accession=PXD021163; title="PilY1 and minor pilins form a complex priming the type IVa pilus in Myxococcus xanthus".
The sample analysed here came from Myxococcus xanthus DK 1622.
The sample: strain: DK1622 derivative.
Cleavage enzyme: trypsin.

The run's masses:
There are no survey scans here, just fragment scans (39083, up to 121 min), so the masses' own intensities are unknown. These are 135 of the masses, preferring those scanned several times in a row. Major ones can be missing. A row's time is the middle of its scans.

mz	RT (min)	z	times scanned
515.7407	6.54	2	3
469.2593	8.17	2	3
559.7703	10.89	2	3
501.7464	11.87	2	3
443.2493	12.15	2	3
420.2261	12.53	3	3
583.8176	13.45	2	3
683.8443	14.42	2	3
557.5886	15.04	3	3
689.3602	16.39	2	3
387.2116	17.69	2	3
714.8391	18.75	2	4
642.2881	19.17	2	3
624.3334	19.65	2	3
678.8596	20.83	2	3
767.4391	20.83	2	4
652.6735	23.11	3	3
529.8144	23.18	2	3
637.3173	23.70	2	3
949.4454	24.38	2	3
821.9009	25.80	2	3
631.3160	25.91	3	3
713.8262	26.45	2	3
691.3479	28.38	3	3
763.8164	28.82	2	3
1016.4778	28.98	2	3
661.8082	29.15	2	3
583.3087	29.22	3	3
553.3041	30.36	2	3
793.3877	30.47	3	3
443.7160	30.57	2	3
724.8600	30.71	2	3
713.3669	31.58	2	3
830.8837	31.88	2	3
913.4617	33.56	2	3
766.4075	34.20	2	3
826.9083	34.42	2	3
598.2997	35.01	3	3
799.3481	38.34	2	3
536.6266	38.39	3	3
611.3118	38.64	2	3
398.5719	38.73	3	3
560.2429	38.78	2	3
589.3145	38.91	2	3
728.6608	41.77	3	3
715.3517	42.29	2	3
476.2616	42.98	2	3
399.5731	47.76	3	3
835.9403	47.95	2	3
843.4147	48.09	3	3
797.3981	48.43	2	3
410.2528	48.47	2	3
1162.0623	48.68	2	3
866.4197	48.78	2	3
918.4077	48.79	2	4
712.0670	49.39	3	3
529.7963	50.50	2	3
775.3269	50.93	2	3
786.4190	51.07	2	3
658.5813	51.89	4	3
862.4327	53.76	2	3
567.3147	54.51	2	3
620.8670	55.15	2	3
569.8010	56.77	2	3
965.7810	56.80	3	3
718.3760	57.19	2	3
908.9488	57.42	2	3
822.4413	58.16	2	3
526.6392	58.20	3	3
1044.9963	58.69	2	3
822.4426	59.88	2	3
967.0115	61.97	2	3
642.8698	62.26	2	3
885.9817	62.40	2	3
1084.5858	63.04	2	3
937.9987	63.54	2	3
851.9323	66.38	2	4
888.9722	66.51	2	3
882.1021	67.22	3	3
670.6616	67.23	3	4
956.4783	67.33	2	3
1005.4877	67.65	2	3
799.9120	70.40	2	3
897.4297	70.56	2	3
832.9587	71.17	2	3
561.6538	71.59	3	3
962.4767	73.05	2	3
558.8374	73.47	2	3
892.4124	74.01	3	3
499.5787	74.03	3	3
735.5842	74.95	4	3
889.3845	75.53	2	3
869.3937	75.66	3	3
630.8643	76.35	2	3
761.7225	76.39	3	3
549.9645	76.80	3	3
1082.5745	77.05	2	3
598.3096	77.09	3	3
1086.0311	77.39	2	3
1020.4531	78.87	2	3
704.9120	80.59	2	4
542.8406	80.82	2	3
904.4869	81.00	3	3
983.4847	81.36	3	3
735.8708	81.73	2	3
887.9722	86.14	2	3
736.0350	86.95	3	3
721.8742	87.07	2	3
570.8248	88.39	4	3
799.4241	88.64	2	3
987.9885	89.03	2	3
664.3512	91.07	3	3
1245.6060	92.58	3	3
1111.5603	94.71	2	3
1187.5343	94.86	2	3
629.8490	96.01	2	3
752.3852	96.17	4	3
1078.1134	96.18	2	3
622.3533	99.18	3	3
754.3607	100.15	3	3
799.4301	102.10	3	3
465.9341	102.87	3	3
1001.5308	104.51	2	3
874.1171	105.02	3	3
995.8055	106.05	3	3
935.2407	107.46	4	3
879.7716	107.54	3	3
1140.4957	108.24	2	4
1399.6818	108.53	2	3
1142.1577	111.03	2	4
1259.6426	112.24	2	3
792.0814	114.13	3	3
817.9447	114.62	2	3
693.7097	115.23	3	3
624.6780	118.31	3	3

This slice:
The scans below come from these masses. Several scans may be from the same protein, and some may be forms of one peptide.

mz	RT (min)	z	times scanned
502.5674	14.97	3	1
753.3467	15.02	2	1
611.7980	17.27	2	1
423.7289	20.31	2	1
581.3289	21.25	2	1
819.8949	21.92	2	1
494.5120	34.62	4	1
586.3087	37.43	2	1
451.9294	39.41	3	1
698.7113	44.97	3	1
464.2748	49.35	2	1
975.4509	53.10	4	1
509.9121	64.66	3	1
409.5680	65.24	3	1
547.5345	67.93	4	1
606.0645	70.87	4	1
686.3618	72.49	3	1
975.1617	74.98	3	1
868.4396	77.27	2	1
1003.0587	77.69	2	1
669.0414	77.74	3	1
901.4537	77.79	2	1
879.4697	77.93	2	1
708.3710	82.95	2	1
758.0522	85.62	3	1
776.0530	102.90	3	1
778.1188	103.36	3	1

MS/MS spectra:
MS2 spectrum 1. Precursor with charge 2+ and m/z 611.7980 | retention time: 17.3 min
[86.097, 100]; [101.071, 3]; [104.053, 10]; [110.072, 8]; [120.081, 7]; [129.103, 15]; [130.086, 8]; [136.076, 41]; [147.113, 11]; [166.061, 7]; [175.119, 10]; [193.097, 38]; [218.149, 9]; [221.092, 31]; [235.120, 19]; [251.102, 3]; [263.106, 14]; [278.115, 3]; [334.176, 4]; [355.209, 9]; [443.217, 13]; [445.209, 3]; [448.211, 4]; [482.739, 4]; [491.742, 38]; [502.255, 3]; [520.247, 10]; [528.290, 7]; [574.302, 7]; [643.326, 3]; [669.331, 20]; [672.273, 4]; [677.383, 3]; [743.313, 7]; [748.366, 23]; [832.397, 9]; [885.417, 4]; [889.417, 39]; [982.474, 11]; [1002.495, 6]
Rank 1: GYIGYGQEHAK
Probability correct: 0.99
Source protein: 2-oxoglutarate-dependent ethylene/succinate-forming enzyme (MXAN_1466, Q1DCA0)
Peaks accounted for:
m/z 86.097: imm. L/I
m/z 136.076: imm. Y
m/z 889.417: y(8)
m/z 193.097: a(2)
m/z 221.092: b(2)
m/z 669.331: y(6)
m/z 129.103: y(1)-H2O
m/z 147.113: y(1)
m/z 832.397: y(7)
m/z 355.209: y(3)
m/z 218.149: y(2)
m/z 130.086: y(1)-NH3
m/z 110.072: imm. H
m/z 1002.495: y(9)
m/z 334.176: b(3)
m/z 445.209: y(8)++
m/z 278.115: int(GYG)
m/z 101.071: imm. Q

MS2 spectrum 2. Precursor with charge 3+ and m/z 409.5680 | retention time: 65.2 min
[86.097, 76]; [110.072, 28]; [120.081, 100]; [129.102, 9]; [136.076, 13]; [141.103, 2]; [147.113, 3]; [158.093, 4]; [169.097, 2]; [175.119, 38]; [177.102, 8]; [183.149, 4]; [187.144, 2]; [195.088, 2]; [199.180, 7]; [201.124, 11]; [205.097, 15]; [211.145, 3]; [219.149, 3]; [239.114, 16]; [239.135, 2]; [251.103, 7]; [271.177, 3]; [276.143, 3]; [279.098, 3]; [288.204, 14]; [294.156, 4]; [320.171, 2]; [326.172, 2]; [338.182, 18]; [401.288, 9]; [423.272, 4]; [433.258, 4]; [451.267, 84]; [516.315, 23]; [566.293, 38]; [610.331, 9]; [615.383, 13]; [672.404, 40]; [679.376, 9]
Rank 1: HTVLPLDYLR
Probability correct: 0.99
Source protein: 3-oxoacyl-(Acyl-carrier-protein) synthase (MXAN_0853, Q1DE09)
Peaks accounted for:
m/z 451.267: b(4)
m/z 86.097: imm. L/I
m/z 175.119: y(1)
m/z 566.293: y(4)
m/z 110.072: imm. H
m/z 338.182: b(3)
m/z 239.114: b(2)
m/z 288.204: y(2)
m/z 136.076: imm. Y
m/z 201.124: int(TV)
m/z 679.376: y(5)
m/z 251.103: int(DY-CO)
m/z 183.149: int(LP-CO)
m/z 433.258: b(4)-H2O
m/z 423.272: a(4)
m/z 158.093: y(1)-NH3
m/z 271.177: y(2)-NH3
m/z 279.098: int(DY)
m/z 211.145: int(LP)
m/z 320.171: b(3)-H2O
m/z 326.172: int(PLD)
Further peaks fit a co-eluting peptide: FGVDIIR, 2+, precursor 410.24. Ions: b(2) 205.097, y(3) 401.288, y(4) 516.315, y(5) 615.383, y(6) 672.404

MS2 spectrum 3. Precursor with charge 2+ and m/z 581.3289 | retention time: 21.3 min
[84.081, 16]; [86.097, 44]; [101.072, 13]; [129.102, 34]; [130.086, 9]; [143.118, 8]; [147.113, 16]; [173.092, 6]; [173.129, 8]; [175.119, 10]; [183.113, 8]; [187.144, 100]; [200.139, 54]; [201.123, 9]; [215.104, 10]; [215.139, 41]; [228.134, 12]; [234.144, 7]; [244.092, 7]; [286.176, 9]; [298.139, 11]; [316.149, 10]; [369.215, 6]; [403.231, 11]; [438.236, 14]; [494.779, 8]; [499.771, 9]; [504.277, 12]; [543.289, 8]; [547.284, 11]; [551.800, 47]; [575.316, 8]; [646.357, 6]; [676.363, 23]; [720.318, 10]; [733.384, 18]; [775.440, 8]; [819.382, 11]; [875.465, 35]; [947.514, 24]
Rank 1: TLATVTATGQAK
Probability correct: 0.99
Source protein: Acetylornithine aminotransferase (argD, P59318)
Peaks accounted for:
m/z 187.144: a(2)
m/z 200.139: y(2)-H2O
m/z 86.097: imm. L/I
m/z 215.139: b(2)
m/z 129.102: y(1)-H2O
m/z 947.514: y(10)
m/z 676.363: y(7)
m/z 147.113: y(1)
m/z 84.081: imm. K-NH3
m/z 101.072: imm. Q
m/z 504.277: y(5)
m/z 403.231: y(4)
m/z 286.176: b(3)
m/z 130.086: y(1)-NH3
m/z 201.123: y(2)-NH3
m/z 575.316: y(6)
m/z 173.092: int(AT)
m/z 369.215: b(4)-H2O

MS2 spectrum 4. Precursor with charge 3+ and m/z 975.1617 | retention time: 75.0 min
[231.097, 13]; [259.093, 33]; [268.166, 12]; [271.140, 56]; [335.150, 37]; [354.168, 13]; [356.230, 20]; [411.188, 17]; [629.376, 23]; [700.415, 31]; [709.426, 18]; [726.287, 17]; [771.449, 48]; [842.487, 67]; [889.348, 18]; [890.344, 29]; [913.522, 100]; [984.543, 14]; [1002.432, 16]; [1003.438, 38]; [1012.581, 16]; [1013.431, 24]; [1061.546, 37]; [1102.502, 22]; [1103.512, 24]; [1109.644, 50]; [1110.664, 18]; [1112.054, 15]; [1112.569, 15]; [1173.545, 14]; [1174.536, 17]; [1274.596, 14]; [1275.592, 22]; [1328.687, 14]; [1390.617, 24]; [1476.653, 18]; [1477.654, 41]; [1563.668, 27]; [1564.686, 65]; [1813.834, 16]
Rank 1: EELGASLTPGTHGSTFGGNPVAAAAANAVVR via the M+1 peak
Probability correct: 0.90
Source protein: Acetylornithine aminotransferase (argD, P59318)
Peaks accounted for:
m/z 913.522: y(10)
m/z 842.487: y(9)
m/z 1109.644: y(12)
m/z 771.449: y(8)
m/z 1061.546: y(23)++
m/z 259.093: b(2)
m/z 700.415: y(7)
m/z 1103.512: b(24)-NH3++
m/z 629.376: y(6)
m/z 356.230: y(3)-NH3
m/z 411.188: b(4)-H2O
m/z 1813.834: b(19)
m/z 1012.581: y(11)
m/z 231.097: a(2)
m/z 354.168: b(3)-H2O
m/z 268.166: int(PVA)

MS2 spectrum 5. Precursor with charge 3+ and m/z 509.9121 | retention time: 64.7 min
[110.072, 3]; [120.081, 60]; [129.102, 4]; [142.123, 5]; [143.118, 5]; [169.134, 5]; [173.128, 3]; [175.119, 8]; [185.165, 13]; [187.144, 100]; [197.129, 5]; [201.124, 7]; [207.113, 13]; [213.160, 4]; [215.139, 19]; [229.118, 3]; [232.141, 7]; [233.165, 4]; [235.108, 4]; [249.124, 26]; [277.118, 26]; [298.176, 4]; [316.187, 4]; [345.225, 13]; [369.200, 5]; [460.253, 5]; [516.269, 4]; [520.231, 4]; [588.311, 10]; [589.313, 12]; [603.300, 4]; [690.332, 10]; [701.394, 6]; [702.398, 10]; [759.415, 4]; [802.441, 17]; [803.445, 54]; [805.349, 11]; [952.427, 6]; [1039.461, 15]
Rank 1: FEVISFDSSFHGR
Probability correct: 0.99
Source protein: Acetylornithine aminotransferase (argD, P59318)
Peaks accounted for:
m/z 120.081: imm. F
m/z 249.124: a(2)
m/z 277.118: b(2)
m/z 1039.461: y(9)
m/z 690.332: y(6)
m/z 175.119: y(1)
m/z 232.141: y(2)
m/z 952.427: y(8)
m/z 369.200: y(3)
m/z 603.300: y(5)
m/z 520.231: y(9)++
m/z 516.269: y(4)
m/z 110.072: imm. H

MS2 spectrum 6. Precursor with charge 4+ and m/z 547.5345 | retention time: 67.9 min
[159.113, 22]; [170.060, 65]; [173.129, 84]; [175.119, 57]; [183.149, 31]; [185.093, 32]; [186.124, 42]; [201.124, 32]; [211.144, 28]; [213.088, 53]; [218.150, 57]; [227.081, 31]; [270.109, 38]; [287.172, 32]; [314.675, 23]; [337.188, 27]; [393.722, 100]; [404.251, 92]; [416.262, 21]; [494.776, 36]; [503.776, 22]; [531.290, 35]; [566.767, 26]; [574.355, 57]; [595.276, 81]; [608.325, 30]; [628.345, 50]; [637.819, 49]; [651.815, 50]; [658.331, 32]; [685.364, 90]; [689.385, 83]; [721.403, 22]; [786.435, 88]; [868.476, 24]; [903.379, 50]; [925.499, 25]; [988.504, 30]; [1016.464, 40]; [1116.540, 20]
Rank 1: TGKPFGFMHEGIVPDGISVAK
Probability correct: 0.90
Source protein: Acetylornithine aminotransferase (argD, P59318)
Peaks accounted for:
m/z 393.722: y(8)++
m/z 404.251: y(4)
m/z 786.435: y(8)
m/z 689.385: y(7)
m/z 595.276: b(11)++
m/z 574.355: y(6)
m/z 218.150: y(2)
m/z 213.088: int(PD)
m/z 651.815: b(12)++
m/z 186.124: int(GK)
m/z 270.109: int(PDG)
m/z 531.290: b(5)
m/z 201.124: y(2)-NH3
m/z 185.093: int(PD-CO)
m/z 287.172: b(3)
m/z 566.767: b(10)++
m/z 868.476: y(9)-NH3
m/z 159.113: y(3)++

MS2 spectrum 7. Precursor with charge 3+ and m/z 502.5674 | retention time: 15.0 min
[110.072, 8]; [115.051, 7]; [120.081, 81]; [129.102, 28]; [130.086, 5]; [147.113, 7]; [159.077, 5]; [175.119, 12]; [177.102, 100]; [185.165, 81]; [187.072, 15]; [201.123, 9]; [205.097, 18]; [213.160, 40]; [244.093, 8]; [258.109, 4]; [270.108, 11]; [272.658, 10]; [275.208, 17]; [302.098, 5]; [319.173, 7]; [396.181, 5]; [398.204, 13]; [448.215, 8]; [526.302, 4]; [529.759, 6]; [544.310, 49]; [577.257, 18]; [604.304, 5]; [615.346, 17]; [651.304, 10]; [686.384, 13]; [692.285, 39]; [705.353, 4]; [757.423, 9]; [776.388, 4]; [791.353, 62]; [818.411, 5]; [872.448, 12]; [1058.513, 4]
Rank 1: GFGGEGEDAAAPGDKK
Probability correct: 0.99
Source protein: Sec-independent protein translocase protein TatA (tatA, Q1D854)
Peaks accounted for:
m/z 177.102: a(2)
m/z 120.081: imm. F
m/z 544.310: y(5)
m/z 129.102: y(1)-H2O
m/z 205.097: b(2)
m/z 275.208: y(2)
m/z 615.346: y(6)
m/z 187.072: int(GE)
m/z 686.384: y(7)
m/z 398.204: int(PGDK)
m/z 872.448: y(9)
m/z 270.108: int(PGD)
m/z 651.304: y(14)++
m/z 272.658: y(5)++
m/z 757.423: y(8)
m/z 244.093: int(GGE)
m/z 147.113: y(1)
m/z 115.051: int(GG)
m/z 529.759: y(11)++
m/z 302.098: int(GED)
m/z 159.077: int(GE-CO)
m/z 130.086: y(1)-NH3
m/z 258.109: int(DAA)
m/z 1058.513: y(11)
m/z 526.302: y(5)-H2O

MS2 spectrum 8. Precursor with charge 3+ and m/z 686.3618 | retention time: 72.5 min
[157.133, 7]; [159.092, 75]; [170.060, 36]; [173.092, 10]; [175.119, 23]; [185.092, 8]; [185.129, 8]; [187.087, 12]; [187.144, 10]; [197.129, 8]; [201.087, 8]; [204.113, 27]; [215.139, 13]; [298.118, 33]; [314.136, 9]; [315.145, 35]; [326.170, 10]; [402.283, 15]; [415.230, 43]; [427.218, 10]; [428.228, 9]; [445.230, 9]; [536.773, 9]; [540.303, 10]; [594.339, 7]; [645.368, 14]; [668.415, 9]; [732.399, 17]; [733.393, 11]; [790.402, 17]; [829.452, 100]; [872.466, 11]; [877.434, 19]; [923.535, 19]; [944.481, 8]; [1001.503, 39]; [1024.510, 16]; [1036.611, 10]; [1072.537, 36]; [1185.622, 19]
Rank 1: WQLTETLLAGDPSGADKVR
Probability correct: 0.99
Source protein: 3-oxoacyl-(Acyl-carrier-protein) synthase (MXAN_0853, Q1DE09)
Peaks accounted for:
m/z 829.452: y(8)
m/z 159.092: imm. W
m/z 415.230: y(8)++
m/z 1001.503: y(10)
m/z 1072.537: y(11)
m/z 315.145: b(2)
m/z 298.118: b(2)-NH3
m/z 175.119: y(1)
m/z 1185.622: y(12)
m/z 732.399: y(7)
m/z 402.283: y(3)
m/z 645.368: y(6)
m/z 215.139: int(LT)
m/z 187.144: int(LT-CO)
m/z 536.773: y(11)++
m/z 428.228: b(3)
m/z 445.230: int(LTET)
m/z 197.129: int(LT-H2O)
m/z 944.481: y(9)
m/z 185.129: int(LA)
m/z 185.092: int(PS)
m/z 157.133: int(LA-CO)

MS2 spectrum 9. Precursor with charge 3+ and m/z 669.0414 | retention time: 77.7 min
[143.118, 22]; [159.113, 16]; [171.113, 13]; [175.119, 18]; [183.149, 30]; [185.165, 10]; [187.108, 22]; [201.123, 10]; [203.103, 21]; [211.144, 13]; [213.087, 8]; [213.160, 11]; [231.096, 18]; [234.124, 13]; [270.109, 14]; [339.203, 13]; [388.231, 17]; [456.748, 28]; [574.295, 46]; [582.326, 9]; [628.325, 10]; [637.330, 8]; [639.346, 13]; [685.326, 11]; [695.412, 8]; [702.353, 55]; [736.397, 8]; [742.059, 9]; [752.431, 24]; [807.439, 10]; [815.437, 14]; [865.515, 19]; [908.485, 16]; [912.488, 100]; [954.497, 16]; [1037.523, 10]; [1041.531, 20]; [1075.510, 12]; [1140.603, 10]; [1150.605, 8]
Rank 1: AVGPATAAILVEPIQGEGGVR
Probability correct: 0.99
Source protein: Acetylornithine aminotransferase (argD, P59318)
Peaks accounted for:
m/z 912.488: y(9)
m/z 702.353: y(7)
m/z 574.295: y(6)
m/z 183.149: int(PI-CO)
m/z 456.748: y(9)++
m/z 752.431: b(9)
m/z 143.118: a(2)
m/z 1041.531: y(10)
m/z 865.515: b(10)
m/z 175.119: y(1)
m/z 388.231: y(4)
m/z 815.437: y(8)
m/z 171.113: b(2)
m/z 639.346: b(8)
m/z 211.144: int(PI)
m/z 339.203: int(PIQ)
m/z 213.160: int(LV)
m/z 685.326: y(7)-NH3
m/z 185.165: int(LV-CO)
m/z 1140.603: y(11)

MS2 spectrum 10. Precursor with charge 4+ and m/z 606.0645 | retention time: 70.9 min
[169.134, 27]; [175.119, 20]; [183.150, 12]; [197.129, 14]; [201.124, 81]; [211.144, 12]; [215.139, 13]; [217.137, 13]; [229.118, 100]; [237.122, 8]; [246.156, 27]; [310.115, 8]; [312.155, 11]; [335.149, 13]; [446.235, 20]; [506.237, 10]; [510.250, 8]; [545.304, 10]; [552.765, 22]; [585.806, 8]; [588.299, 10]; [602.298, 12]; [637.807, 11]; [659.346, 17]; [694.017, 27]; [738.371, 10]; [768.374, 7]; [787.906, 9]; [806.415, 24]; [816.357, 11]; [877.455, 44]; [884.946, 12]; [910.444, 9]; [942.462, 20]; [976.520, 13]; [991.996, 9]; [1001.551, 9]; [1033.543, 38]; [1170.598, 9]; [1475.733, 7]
Rank 1: VELPVDGHVGTFHGVAFNVAEAR
Probability correct: 0.99
Source protein: P/Homo B domain-containing protein (MXAN_2851, Q1D8G1)
Peaks accounted for:
m/z 229.118: b(2)
m/z 201.124: a(2)
m/z 877.455: y(8)
m/z 1033.543: y(10)
m/z 694.017: y(20)+++
m/z 169.134: int(PV-CO)
m/z 246.156: y(2)
m/z 806.415: y(7)
m/z 446.235: y(4)
m/z 175.119: y(1)
m/z 942.462: y(18)++
m/z 659.346: y(6)
m/z 197.129: int(PV)
m/z 976.520: y(9)
m/z 211.144: int(LP)
m/z 884.946: y(17)++
m/z 183.150: int(LP-CO)
m/z 312.155: int(PVD)
m/z 545.304: y(5)
m/z 738.371: y(14)++
m/z 588.299: b(17)+++
m/z 506.237: int(PVDGH)
m/z 991.996: y(19)++
m/z 787.906: y(15)++
m/z 1170.598: y(11)
m/z 585.806: y(11)++
m/z 310.115: int(DGH)
m/z 1475.733: y(14)

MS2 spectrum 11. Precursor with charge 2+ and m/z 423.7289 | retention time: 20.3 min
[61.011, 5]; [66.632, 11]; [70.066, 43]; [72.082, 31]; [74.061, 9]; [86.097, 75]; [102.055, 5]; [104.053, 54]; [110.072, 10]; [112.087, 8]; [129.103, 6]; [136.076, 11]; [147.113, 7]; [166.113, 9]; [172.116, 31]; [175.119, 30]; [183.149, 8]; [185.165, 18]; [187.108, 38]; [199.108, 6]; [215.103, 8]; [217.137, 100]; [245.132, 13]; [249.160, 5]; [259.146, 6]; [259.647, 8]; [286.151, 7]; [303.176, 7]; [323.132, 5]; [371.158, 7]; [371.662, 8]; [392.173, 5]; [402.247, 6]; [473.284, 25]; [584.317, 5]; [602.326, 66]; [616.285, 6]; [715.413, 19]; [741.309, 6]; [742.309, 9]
Rank 1: MLEAVQR
Probability correct: 0.99
Source protein: 3-oxoacyl-(Acyl-carrier-protein) synthase (MXAN_0853, Q1DE09)
Peaks accounted for:
m/z 217.137: a(2)
m/z 86.097: imm. L/I
m/z 602.326: y(5)
m/z 104.053: imm. M
m/z 72.082: imm. V
m/z 175.119: y(1)
m/z 473.284: y(4)
m/z 715.413: y(6)
m/z 245.132: b(2)
m/z 112.087: imm. R-NH3
m/z 286.151: y(2)-NH3
m/z 303.176: y(2)
m/z 402.247: y(3)
m/z 584.317: y(5)-H2O
m/z 102.055: imm. E

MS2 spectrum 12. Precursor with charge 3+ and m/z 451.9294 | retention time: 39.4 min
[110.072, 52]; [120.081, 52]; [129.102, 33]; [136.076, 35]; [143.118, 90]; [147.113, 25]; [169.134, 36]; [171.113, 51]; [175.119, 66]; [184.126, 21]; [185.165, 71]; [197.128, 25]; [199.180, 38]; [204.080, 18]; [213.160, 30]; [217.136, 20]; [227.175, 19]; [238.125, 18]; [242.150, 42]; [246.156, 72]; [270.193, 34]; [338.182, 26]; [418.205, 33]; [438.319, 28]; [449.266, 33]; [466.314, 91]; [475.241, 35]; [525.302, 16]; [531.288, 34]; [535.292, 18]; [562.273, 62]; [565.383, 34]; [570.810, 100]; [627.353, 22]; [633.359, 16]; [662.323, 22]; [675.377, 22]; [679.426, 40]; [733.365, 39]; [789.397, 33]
Rank 1: RIPVVNLSHYR
Probability correct: 0.99
Source protein: 2-oxoglutarate-dependent ethylene/succinate-forming enzyme (MXAN_1466, Q1DCA0)
Peaks accounted for:
m/z 466.314: b(4)
m/z 175.119: y(1)
m/z 562.273: y(4)
m/z 110.072: imm. H
m/z 679.426: b(6)
m/z 475.241: y(3)
m/z 136.076: imm. Y
m/z 270.193: b(2)
m/z 565.383: b(5)
m/z 789.397: y(6)
m/z 438.319: a(4)
m/z 338.182: y(2)
m/z 184.126: b(3)++
m/z 238.125: y(3)++

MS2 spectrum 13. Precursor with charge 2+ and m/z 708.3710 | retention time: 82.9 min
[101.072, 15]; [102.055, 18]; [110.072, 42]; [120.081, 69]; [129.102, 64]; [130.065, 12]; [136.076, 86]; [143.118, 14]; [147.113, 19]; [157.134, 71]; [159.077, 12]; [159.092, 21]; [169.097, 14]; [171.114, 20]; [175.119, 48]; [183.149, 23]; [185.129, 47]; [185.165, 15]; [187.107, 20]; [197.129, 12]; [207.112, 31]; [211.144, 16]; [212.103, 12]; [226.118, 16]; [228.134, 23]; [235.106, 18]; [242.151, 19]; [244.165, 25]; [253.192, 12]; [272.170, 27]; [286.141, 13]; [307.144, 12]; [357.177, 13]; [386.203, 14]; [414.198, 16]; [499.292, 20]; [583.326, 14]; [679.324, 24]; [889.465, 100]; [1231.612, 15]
Rank 1: ALGN(+0.98)GLPIGAMLC(+57.02)K
Probability correct: 0.99
Source protein: Acetylornithine aminotransferase (argD, P59318)
Peaks accounted for:
m/z 889.465: y(8)
m/z 157.134: a(2)
m/z 129.102: y(1)-H2O
m/z 185.129: b(2)
m/z 679.324: y(6)
m/z 242.151: b(3)
m/z 147.113: y(1)
m/z 414.198: b(5)
m/z 1231.612: y(12)
m/z 386.203: a(5)
m/z 583.326: int(PIGAML)
m/z 286.141: int(LGN(+0.98))
m/z 357.177: b(4)
m/z 307.144: y(2)

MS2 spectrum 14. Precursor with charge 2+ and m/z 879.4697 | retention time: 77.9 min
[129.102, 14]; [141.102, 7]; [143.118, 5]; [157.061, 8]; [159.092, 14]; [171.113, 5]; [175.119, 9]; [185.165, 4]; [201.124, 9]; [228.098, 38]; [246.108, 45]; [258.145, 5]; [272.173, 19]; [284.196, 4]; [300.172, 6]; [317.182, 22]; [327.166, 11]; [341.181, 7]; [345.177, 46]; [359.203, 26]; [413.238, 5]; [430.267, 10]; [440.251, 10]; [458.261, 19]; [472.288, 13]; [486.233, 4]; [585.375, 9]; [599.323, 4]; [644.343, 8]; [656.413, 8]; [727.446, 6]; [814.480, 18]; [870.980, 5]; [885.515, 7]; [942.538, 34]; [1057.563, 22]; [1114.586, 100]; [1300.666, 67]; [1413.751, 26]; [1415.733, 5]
Rank 1: SSAVLWGDGASAAILSPR
Probability correct: 0.90
Source protein: 3-oxoacyl-(Acyl-carrier-protein) synthase (MXAN_0853, Q1DE09)
Peaks accounted for:
m/z 1114.586: y(12)
m/z 1300.666: y(13)
m/z 345.177: b(4)
m/z 246.108: b(3)
m/z 228.098: b(3)-H2O
m/z 942.538: y(10)
m/z 359.203: y(3)
m/z 1413.751: y(14)
m/z 317.182: a(4)
m/z 1057.563: y(11)
m/z 272.173: y(2)
m/z 458.261: b(5)
m/z 814.480: y(8)
m/z 159.092: imm. W
m/z 472.288: y(4)
m/z 327.166: b(4)-H2O
m/z 430.267: a(5)
m/z 440.251: b(5)-H2O
m/z 175.119: y(1)
m/z 585.375: y(5)
m/z 201.124: int(LS)
m/z 644.343: b(6)
m/z 157.061: b(2)-H2O
m/z 656.413: y(6)
m/z 885.515: y(9)
m/z 727.446: y(7)
m/z 300.172: int(LW)
m/z 258.145: int(SAV)
m/z 143.118: int(AV-CO)
m/z 171.113: int(AV)
m/z 284.196: int(AVL)

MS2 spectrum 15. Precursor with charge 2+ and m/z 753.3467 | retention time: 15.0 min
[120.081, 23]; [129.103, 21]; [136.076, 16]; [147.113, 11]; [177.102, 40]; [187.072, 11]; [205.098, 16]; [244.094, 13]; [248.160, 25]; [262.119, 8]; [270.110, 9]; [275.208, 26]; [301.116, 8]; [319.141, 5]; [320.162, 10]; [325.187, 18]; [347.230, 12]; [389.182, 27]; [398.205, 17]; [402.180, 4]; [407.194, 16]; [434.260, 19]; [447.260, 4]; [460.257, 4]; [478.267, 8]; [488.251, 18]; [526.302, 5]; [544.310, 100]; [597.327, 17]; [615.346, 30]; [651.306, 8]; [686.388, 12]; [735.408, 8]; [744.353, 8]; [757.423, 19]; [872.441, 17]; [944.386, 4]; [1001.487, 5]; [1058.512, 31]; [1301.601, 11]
Same neutral mass as scan 7, in a different charge state and at about the same time. Shared peaks include scan 7's y(2), y(5), y(6), y(7), y(8), y(9), y(11) and y(14)++.
Rank 1: GFGGEGEDAAAPGDKK
Probability correct: 0.99
Source protein: Sec-independent protein translocase protein TatA (tatA, Q1D854)
Peaks accounted for:
m/z 544.310: y(5)
m/z 177.102: a(2)
m/z 1058.512: y(11)
m/z 615.346: y(6)
m/z 275.208: y(2)
m/z 120.081: imm. F
m/z 129.103: y(1)-H2O
m/z 757.423: y(8)
m/z 398.205: int(PGDK)
m/z 872.441: y(9)
m/z 205.098: b(2)
m/z 244.094: int(GGE)
m/z 686.388: y(7)
m/z 1301.601: y(14)
m/z 147.113: y(1)
m/z 187.072: int(GE)
m/z 270.110: int(PGD)
m/z 301.116: int(GGEG)
m/z 651.306: y(14)++
m/z 744.353: prec-H2O++
m/z 262.119: b(3)
m/z 1001.487: y(10)
m/z 526.302: y(5)-H2O
m/z 319.141: b(4)
m/z 447.260: y(4)
m/z 944.386: b(11)-H2O

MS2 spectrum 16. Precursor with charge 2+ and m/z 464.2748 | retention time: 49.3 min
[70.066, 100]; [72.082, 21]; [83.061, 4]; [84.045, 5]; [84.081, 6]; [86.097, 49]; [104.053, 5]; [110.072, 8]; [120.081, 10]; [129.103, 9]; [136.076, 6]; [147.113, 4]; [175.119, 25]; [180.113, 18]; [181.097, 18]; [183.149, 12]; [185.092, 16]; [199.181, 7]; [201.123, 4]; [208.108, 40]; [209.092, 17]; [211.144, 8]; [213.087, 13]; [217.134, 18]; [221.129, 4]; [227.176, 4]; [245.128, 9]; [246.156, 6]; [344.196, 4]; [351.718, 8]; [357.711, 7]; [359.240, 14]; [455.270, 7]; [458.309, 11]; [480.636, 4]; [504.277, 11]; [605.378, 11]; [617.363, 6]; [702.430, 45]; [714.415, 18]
Rank 1: QPPFVLAR
Probability correct: 0.99
Source protein: Acetylornithine aminotransferase (argD, P59318)
Peaks accounted for:
m/z 70.066: imm. P
m/z 86.097: imm. L/I
m/z 702.430: y(6)
m/z 208.108: b(2)-H2O
m/z 175.119: y(1)
m/z 72.082: imm. V
m/z 217.134: int(PF-CO)
m/z 209.092: b(2)-NH3
m/z 359.240: y(3)
m/z 458.309: y(4)
m/z 605.378: y(5)
m/z 120.081: imm. F
m/z 245.128: int(PF)
m/z 351.718: y(6)++
m/z 455.270: prec-H2O++
m/z 246.156: y(2)
m/z 84.045: imm. Q-NH3
m/z 344.196: int(PFV)

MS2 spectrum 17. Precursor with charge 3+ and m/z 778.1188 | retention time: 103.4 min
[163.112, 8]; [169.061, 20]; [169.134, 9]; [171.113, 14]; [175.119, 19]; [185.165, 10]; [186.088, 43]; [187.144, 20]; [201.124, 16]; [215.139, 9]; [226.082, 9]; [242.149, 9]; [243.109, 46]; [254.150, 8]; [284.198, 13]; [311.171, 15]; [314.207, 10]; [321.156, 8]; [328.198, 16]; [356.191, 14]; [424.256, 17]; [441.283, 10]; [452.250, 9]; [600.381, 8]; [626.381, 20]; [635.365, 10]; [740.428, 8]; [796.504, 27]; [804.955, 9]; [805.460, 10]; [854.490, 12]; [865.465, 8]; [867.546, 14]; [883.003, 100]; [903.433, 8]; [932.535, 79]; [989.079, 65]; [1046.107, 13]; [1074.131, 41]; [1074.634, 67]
Rank 1: GQGLLVGVELDREVAPVIAQLR
Probability correct: 0.99
Source protein: a variant or close relative of Acetylornithine aminotransferase (argD, P59318)
Peaks accounted for:
m/z 883.003: y(16)++
m/z 932.535: y(17)++
m/z 1074.634: y(20)++ M+1
m/z 989.079: y(18)++
m/z 243.109: b(3)
m/z 186.088: b(2)
m/z 1074.131: y(20)++
m/z 796.504: y(7)
m/z 626.381: y(11)++
m/z 169.061: b(2)-NH3
m/z 175.119: y(1)
m/z 328.198: a(4)
m/z 867.546: y(8)
m/z 171.113: int(GL)
m/z 356.191: b(4)
m/z 284.198: int(GLL)
m/z 854.490: y(15)++
m/z 805.460: y(14)++ M+1
m/z 804.955: y(14)++
m/z 452.250: b(5)-NH3
m/z 226.082: b(3)-NH3
m/z 242.149: int(QL)
m/z 600.381: y(5)

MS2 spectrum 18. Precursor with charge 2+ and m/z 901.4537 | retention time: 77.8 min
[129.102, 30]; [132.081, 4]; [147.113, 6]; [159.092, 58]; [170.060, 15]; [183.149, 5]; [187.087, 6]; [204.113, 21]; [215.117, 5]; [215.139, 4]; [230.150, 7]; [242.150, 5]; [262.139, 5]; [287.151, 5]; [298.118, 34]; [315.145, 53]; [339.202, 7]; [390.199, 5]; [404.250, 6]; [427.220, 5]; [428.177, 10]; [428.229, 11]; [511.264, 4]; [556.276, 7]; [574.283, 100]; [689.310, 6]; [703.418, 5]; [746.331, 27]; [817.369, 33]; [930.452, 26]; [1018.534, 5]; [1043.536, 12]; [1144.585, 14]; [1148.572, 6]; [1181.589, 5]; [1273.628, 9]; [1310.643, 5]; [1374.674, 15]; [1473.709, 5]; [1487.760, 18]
Compared with scan 8, the neutral mass is about 255.17 Da lighter. The peaks in common include scan 8's b(2) and b(3). Shifted by that mass: scan 8's y(3) to 147.113 (y(1) here), y(6) to 390.199 (y(4) here), y(8) to 574.283 (y(6) here), y(9) to 689.310 (y(7) here), y(10) to 746.331 (y(8) here).
Rank 1: WQLTETLLAGDPSGADK
Probability correct: 0.99
Source protein: 3-oxoacyl-(Acyl-carrier-protein) synthase (MXAN_0853, Q1DE09)
Peaks accounted for:
m/z 574.283: y(6)
m/z 159.092: imm. W
m/z 315.145: b(2)
m/z 298.118: b(2)-NH3
m/z 817.369: y(9)
m/z 129.102: y(1)-H2O
m/z 746.331: y(8)
m/z 930.452: y(10)
m/z 1487.760: y(15)
m/z 1374.674: y(14)
m/z 1144.585: y(12)
m/z 1043.536: y(11)
m/z 428.229: b(3)
m/z 428.177: int(PSGAD)
m/z 1273.628: y(13)
m/z 556.276: y(6)-H2O
m/z 147.113: y(1)
m/z 689.310: y(7)
m/z 287.151: a(2)
m/z 390.199: y(4)
m/z 262.139: y(2)
m/z 242.150: int(QL)
m/z 215.139: int(LT)
m/z 511.264: b(4)-H2O

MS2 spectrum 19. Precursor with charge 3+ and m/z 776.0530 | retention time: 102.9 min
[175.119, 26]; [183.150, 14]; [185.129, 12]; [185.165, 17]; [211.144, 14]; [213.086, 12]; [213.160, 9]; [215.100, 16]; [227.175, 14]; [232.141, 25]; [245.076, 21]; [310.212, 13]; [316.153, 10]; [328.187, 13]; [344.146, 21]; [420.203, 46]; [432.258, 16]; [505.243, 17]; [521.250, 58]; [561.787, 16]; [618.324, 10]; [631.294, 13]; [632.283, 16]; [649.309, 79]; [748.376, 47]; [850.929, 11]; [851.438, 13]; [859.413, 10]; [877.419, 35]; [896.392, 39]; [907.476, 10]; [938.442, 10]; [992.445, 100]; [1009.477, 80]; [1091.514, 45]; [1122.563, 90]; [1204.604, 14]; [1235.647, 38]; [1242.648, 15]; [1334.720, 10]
Rank 1: ALC(+57.02)DEHGLLLLVDEVQTGMGR
Probability correct: 0.99
Source protein: Acetylornithine aminotransferase (argD, P59318)
Peaks accounted for:
m/z 992.445: y(9)
m/z 1122.563: b(10)
m/z 1009.477: b(9)
m/z 649.309: y(6)
m/z 521.250: y(5)
m/z 748.376: y(7)
m/z 420.203: y(4)
m/z 1091.514: y(10)
m/z 896.392: b(8)
m/z 1235.647: b(11)
m/z 877.419: y(8)
m/z 175.119: y(1)
m/z 232.141: y(2)
m/z 344.146: int(VDE)
m/z 245.076: int(DE)
m/z 505.243: b(9)++
m/z 185.165: int(LV-CO)
m/z 632.283: y(6)-NH3
m/z 561.787: b(10)++
m/z 227.175: int(LL)
m/z 1204.604: y(11)
m/z 631.294: y(6)-H2O
m/z 328.187: int(LVD)
m/z 185.129: b(2)
m/z 1334.720: b(12)
m/z 859.413: y(8)-H2O
m/z 618.324: b(11)++
m/z 316.153: y(6)-H2O++
m/z 213.160: int(LV)

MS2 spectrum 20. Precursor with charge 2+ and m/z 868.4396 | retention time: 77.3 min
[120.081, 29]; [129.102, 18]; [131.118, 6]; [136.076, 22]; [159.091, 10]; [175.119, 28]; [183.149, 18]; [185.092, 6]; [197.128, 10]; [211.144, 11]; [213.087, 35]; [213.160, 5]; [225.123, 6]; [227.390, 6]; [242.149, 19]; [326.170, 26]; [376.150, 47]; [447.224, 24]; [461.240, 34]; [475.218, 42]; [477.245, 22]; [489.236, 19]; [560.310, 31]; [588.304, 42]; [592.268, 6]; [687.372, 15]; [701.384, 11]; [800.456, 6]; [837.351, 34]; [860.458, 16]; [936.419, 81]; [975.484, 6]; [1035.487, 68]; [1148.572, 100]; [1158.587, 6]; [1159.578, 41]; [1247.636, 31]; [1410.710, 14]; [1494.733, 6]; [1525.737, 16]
Rank 1: LPDYVLVVNMDNSTR
Probability correct: 0.99
Source protein: 3-oxoacyl-(Acyl-carrier-protein) synthase (MXAN_0853, Q1DE09)
Peaks accounted for:
m/z 1148.572: y(10)
m/z 936.419: y(8)
m/z 1035.487: y(9)
m/z 376.150: int(PDY)
m/z 588.304: b(5)
m/z 475.218: int(PDYV)
m/z 213.087: int(PD)
m/z 461.240: a(4)
m/z 837.351: y(7)
m/z 560.310: a(5)
m/z 1247.636: y(11)
m/z 175.119: y(1)
m/z 326.170: b(3)
m/z 136.076: imm. Y
m/z 477.245: y(4)
m/z 489.236: b(4)
m/z 183.149: a(2)
m/z 1525.737: y(13)
m/z 687.372: int(PDYVLV)
m/z 1410.710: y(12)
m/z 211.144: b(2)
m/z 701.384: b(6)
m/z 800.456: b(7)
m/z 185.092: int(PD-CO)
m/z 592.268: y(5)
m/z 213.160: int(VL)

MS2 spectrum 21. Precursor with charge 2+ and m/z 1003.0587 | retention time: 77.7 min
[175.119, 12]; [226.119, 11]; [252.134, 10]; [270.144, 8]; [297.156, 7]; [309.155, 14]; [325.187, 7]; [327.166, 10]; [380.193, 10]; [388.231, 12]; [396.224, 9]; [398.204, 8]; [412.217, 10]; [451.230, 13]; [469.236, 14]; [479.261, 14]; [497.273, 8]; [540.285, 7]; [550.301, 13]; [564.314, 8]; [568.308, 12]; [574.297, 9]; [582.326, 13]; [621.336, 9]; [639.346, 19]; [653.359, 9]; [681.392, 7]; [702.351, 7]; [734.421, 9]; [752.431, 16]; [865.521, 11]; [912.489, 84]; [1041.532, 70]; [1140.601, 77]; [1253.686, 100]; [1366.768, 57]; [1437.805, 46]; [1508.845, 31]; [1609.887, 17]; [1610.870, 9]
The same neutral mass as scan 9, in a different charge state and at about the same time. Recurring here: scan 9's b(10), y(1), y(4), y(6), y(7), y(9), y(10) and y(11).
Rank 1: AVGPATAAILVEPIQGEGGVR
Probability correct: 0.99
Source protein: Acetylornithine aminotransferase (argD, P59318)
Peaks accounted for:
m/z 1253.686: y(12)
m/z 912.489: y(9)
m/z 1140.601: y(11)
m/z 1041.532: y(10)
m/z 1366.768: y(13)
m/z 1437.805: y(14)
m/z 1508.845: y(15)
m/z 639.346: b(8)
m/z 1609.887: y(16)
m/z 752.431: b(9)
m/z 479.261: b(6)-H2O
m/z 550.301: b(7)-H2O
m/z 175.119: y(1)
m/z 568.308: b(7)
m/z 388.231: y(4)
m/z 226.119: int(GPA)
m/z 865.521: b(10)
m/z 252.134: int(PAT-H2O)
m/z 327.166: int(GPAT)
m/z 412.217: int(PATAA)
m/z 734.421: b(9)-H2O
m/z 574.297: y(6)
m/z 396.224: b(5)
m/z 621.336: b(8)-H2O
m/z 270.144: int(PAT)
m/z 497.273: b(6)
m/z 702.351: y(7)
m/z 325.187: b(4)

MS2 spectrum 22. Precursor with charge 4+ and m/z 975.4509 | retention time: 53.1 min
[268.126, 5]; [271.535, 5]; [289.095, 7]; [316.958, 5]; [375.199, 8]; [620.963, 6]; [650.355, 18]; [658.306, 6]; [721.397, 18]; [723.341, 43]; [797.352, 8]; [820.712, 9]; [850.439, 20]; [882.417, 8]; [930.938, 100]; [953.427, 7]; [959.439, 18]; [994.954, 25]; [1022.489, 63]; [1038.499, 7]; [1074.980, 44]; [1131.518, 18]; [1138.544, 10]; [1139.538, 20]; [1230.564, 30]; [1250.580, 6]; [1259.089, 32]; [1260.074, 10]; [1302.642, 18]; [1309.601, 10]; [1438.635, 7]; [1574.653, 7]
Rank 1: VHTQLAAEGDPC(+57.02)TGPTLC(+57.02)QPGLVC(+57.02)EGRPGDGSSPYGR via the M+2 peak
Probability correct: 0.90
Source protein: P/Homo B domain-containing protein (MXAN_2851, Q1D8G1)
Peaks accounted for:
m/z 930.938: y(18)++
m/z 1022.489: b(10)
m/z 1074.980: y(20)++
m/z 723.341: y(7)
m/z 1259.089: y(24)++
m/z 1230.564: y(23)++
m/z 994.954: y(19)++
m/z 850.439: b(8)
m/z 1131.518: y(21)++
m/z 721.397: b(7)
m/z 650.355: b(6)
m/z 1309.601: y(25)++
m/z 820.712: y(23)+++
m/z 797.352: y(15)++
m/z 882.417: y(17)++
m/z 289.095: int(C(+57.02)Q)
m/z 1250.580: y(24)-NH3++
m/z 620.963: y(18)+++

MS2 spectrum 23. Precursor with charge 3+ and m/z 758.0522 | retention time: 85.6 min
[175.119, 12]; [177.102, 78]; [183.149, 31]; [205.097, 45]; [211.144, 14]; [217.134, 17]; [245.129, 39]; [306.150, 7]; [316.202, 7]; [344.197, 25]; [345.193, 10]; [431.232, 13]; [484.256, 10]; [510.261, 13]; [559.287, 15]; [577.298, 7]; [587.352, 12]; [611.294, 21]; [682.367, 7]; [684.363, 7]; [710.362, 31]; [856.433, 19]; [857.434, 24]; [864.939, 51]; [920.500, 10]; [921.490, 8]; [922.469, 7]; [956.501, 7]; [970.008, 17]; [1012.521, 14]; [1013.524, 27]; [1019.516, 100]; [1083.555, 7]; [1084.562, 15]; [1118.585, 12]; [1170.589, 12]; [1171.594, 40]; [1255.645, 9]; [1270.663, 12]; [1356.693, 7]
Rank 1: GFEPLPAGFTHVPYGDLEAVR
Probability correct: 0.99
Source protein: Acetylornithine aminotransferase (argD, P59318)
Peaks accounted for:
m/z 1019.516: y(9)
m/z 177.102: a(2)
m/z 864.939: y(16)++
m/z 205.097: b(2)
m/z 183.149: int(PL-CO)
m/z 611.294: int(PAGFTH)
m/z 856.433: y(16)-NH3++
m/z 970.008: y(18)++
m/z 211.144: int(PL)
m/z 510.261: y(9)++
m/z 175.119: y(1)
m/z 1118.585: y(10)
m/z 587.352: y(5)
m/z 1255.645: y(11)
m/z 921.490: y(17)++
m/z 922.469: y(8)
m/z 684.363: y(6)-H2O
m/z 1356.693: y(12)

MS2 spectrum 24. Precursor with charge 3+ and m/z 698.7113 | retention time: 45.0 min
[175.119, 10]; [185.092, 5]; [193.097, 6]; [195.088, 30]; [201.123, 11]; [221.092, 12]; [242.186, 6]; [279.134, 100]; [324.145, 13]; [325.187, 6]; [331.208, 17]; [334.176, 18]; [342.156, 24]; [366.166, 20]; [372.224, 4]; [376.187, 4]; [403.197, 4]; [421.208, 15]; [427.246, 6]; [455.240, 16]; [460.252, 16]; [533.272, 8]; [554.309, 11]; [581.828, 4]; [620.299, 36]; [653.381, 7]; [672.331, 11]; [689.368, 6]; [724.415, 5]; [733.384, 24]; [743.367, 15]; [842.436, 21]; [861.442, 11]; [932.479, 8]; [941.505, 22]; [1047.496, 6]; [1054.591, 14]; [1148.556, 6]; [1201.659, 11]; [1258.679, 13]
Rank 1: IKPAPPAVTATDAQLSSDGVR
Probability correct: 0.99
Source protein: Gamma-butyrobetaine hydroxylase-like N-terminal domain-containing protein (MXAN_2060, Q1DAN4)
Peaks accounted for:
m/z 620.299: y(6)
m/z 733.384: y(7)
m/z 331.208: y(3)
m/z 861.442: y(8)
m/z 175.119: y(1)
m/z 932.479: y(9)
m/z 533.272: y(5)
m/z 242.186: b(2)
m/z 1148.556: y(11)
m/z 581.828: b(12)++

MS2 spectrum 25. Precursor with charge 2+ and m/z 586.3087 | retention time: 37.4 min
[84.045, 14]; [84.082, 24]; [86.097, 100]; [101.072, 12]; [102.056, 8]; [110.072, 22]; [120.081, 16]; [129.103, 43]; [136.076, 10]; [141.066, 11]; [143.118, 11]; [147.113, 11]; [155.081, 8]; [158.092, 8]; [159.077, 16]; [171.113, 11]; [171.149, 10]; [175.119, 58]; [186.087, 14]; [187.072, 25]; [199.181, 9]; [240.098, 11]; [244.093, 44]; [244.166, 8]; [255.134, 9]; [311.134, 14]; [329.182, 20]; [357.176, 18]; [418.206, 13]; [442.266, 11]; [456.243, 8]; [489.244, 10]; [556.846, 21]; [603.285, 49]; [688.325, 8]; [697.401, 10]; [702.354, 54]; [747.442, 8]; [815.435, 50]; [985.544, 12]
Rank 1: GEGLLVNAAGDR
Probability correct: 0.99
Source protein: a variant or close relative of Acetylornithine aminotransferase (argD, P59318)
Peaks accounted for:
m/z 86.097: imm. L/I
m/z 175.119: y(1)
m/z 702.354: y(7)
m/z 815.435: y(8)
m/z 603.285: y(6)
m/z 244.093: b(3)
m/z 187.072: b(2)
m/z 329.182: a(4)
m/z 357.176: b(4)
m/z 159.077: a(2)
m/z 186.087: int(NA)
m/z 84.045: imm. E-H2O
m/z 418.206: y(4)
m/z 985.544: y(10)
m/z 171.113: int(GL)
m/z 143.118: int(GL-CO)
m/z 489.244: y(5)
m/z 102.056: imm. E
m/z 158.092: y(1)-NH3

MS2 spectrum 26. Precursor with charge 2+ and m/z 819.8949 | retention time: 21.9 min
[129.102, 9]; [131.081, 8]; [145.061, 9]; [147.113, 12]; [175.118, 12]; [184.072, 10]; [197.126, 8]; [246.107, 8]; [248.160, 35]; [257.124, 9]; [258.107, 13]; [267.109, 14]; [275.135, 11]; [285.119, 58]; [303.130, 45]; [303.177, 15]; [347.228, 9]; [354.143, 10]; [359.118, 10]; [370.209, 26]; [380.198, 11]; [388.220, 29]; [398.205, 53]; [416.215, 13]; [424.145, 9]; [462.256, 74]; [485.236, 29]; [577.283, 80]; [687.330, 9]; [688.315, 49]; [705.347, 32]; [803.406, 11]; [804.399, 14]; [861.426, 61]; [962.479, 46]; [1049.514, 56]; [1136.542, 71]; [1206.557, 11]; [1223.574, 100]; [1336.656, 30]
Rank 1: GSGTLSSSTGVQN(+0.98)DVTK
Probability correct: 0.99
Source protein: Sec-independent protein translocase protein TatA (tatA, Q1D854)
Peaks accounted for:
m/z 1223.574: y(12)
m/z 577.283: y(5)
m/z 462.256: y(4)
m/z 1136.542: y(11)
m/z 861.426: y(8)
m/z 285.119: b(4)-H2O
m/z 1049.514: y(10)
m/z 398.205: b(5)-H2O
m/z 688.315: y(6)-NH3
m/z 962.479: y(9)
m/z 303.130: b(4)
m/z 248.160: y(2)
m/z 705.347: y(6)
m/z 1336.656: y(13)
m/z 485.236: b(6)-H2O
m/z 388.220: a(5)
m/z 416.215: b(5)
m/z 147.113: y(1)
m/z 275.135: a(4)
m/z 1206.557: y(12)-NH3
m/z 184.072: b(3)-H2O
m/z 359.118: int(QN(+0.98)D)
m/z 347.228: y(3)
m/z 687.330: y(6)-H2O
m/z 129.102: y(1)-H2O
m/z 145.061: b(2)
m/z 246.107: int(SGT)

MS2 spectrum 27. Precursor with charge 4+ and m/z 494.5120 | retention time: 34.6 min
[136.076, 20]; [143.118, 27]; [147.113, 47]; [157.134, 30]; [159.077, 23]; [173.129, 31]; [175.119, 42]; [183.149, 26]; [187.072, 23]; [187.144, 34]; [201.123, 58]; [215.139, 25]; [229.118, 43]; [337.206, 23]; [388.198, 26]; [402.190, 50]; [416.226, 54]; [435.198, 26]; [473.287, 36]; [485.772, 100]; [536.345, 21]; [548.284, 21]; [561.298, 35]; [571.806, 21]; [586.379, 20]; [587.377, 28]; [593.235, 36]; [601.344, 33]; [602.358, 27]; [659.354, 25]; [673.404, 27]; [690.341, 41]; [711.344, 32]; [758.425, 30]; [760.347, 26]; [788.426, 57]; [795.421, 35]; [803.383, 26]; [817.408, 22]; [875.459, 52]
Rank 1: HPDKGAGAVSFIGHQANLR
Probability correct: 0.90
Source protein: 3-oxoacyl-(Acyl-carrier-protein) synthase (MXAN_0853, Q1DE09)
Peaks accounted for:
m/z 175.119: y(1)
m/z 473.287: y(4)
m/z 795.421: y(7)
m/z 601.344: y(5)
m/z 571.806: y(10)++

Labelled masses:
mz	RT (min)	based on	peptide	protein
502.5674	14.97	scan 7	GFGGEGEDAAAPGDKK	tatA
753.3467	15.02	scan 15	GFGGEGEDAAAPGDKK	tatA
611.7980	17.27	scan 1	GYIGYGQEHAK	2-oxoglutarate-dependent ethylene/succinate-forming enzyme (Q1DCA0)
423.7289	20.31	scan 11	MLEAVQR	3-oxoacyl-(Acyl-carrier-protein) synthase (Q1DE09)
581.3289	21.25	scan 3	TLATVTATGQAK	argD
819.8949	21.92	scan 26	GSGTLSSSTGVQN(+0.98)DVTK	tatA
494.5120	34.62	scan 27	HPDKGAGAVSFIGHQANLR	3-oxoacyl-(Acyl-carrier-protein) synthase (Q1DE09)
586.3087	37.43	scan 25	GEGLLVNAAGDR	a variant or close relative of argD
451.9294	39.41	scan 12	RIPVVNLSHYR	2-oxoglutarate-dependent ethylene/succinate-forming enzyme (Q1DCA0)
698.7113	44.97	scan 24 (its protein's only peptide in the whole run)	IKPAPPAVTATDAQLSSDGVR	Gamma-butyrobetaine hydroxylase-like N-terminal domain-containing protein (Q1DAN4) (rests on one peptide)
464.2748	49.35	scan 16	QPPFVLAR	argD
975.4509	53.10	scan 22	VHTQLAAEGDPC(+57.02)TGPTLC(+57.02)QPGLVC(+57.02)EGRPGDGSSPYGR via the M+2 peak	P/Homo B domain-containing protein (Q1D8G1)
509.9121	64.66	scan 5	FEVISFDSSFHGR	argD
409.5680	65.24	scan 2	HTVLPLDYLR	3-oxoacyl-(Acyl-carrier-protein) synthase (Q1DE09)
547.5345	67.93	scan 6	TGKPFGFMHEGIVPDGISVAK	argD
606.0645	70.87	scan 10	VELPVDGHVGTFHGVAFNVAEAR	P/Homo B domain-containing protein (Q1D8G1)
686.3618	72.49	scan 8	WQLTETLLAGDPSGADKVR	3-oxoacyl-(Acyl-carrier-protein) synthase (Q1DE09)
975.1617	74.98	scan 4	EELGASLTPGTHGSTFGGNPVAAAAANAVVR via the M+1 peak	argD
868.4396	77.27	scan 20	LPDYVLVVNMDNSTR	3-oxoacyl-(Acyl-carrier-protein) synthase (Q1DE09)
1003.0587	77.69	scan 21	AVGPATAAILVEPIQGEGGVR	argD
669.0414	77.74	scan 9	AVGPATAAILVEPIQGEGGVR	argD
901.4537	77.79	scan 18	WQLTETLLAGDPSGADK	3-oxoacyl-(Acyl-carrier-protein) synthase (Q1DE09)
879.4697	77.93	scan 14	SSAVLWGDGASAAILSPR	3-oxoacyl-(Acyl-carrier-protein) synthase (Q1DE09)
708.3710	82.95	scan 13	ALGN(+0.98)GLPIGAMLC(+57.02)K	argD
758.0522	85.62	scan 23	GFEPLPAGFTHVPYGDLEAVR	argD
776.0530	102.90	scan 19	ALC(+57.02)DEHGLLLLVDEVQTGMGR	argD
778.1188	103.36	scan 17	GQGLLVGVELDREVAPVIAQLR	a variant or close relative of argD

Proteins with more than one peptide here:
- Scans 1 and 12: 2 peptides of 2-oxoglutarate-dependent ethylene/succinate-forming enzyme (MXAN_1466, Q1DCA0). These scans cover residues 7-17 and 84-94 of its 320 residues.
- Scans 2, 8, 11, 14, 18, 20 and 27: 7 peptides of 3-oxoacyl-(Acyl-carrier-protein) synthase (MXAN_0853, Q1DE09). These scans cover residues 42-51, 147-161, 169-186, 191-209 and 246-271 of its 334 residues.
- Scans 3, 4, 5, 6, 9, 13, 16, 17, 19, 21, 23 and 25: 11 peptides of Acetylornithine aminotransferase (argD, P59318) or of its close relatives.
- Scans 7, 15 and 26: 2 peptides of Sec-independent protein translocase protein TatA (tatA, Q1D854). These scans cover residues 52-84 of its 92 residues.
- Scans 10 and 22: 2 peptides of P/Homo B domain-containing protein (MXAN_2851, Q1D8G1). These scans cover residues 187-209 and 265-301 of its 464 residues.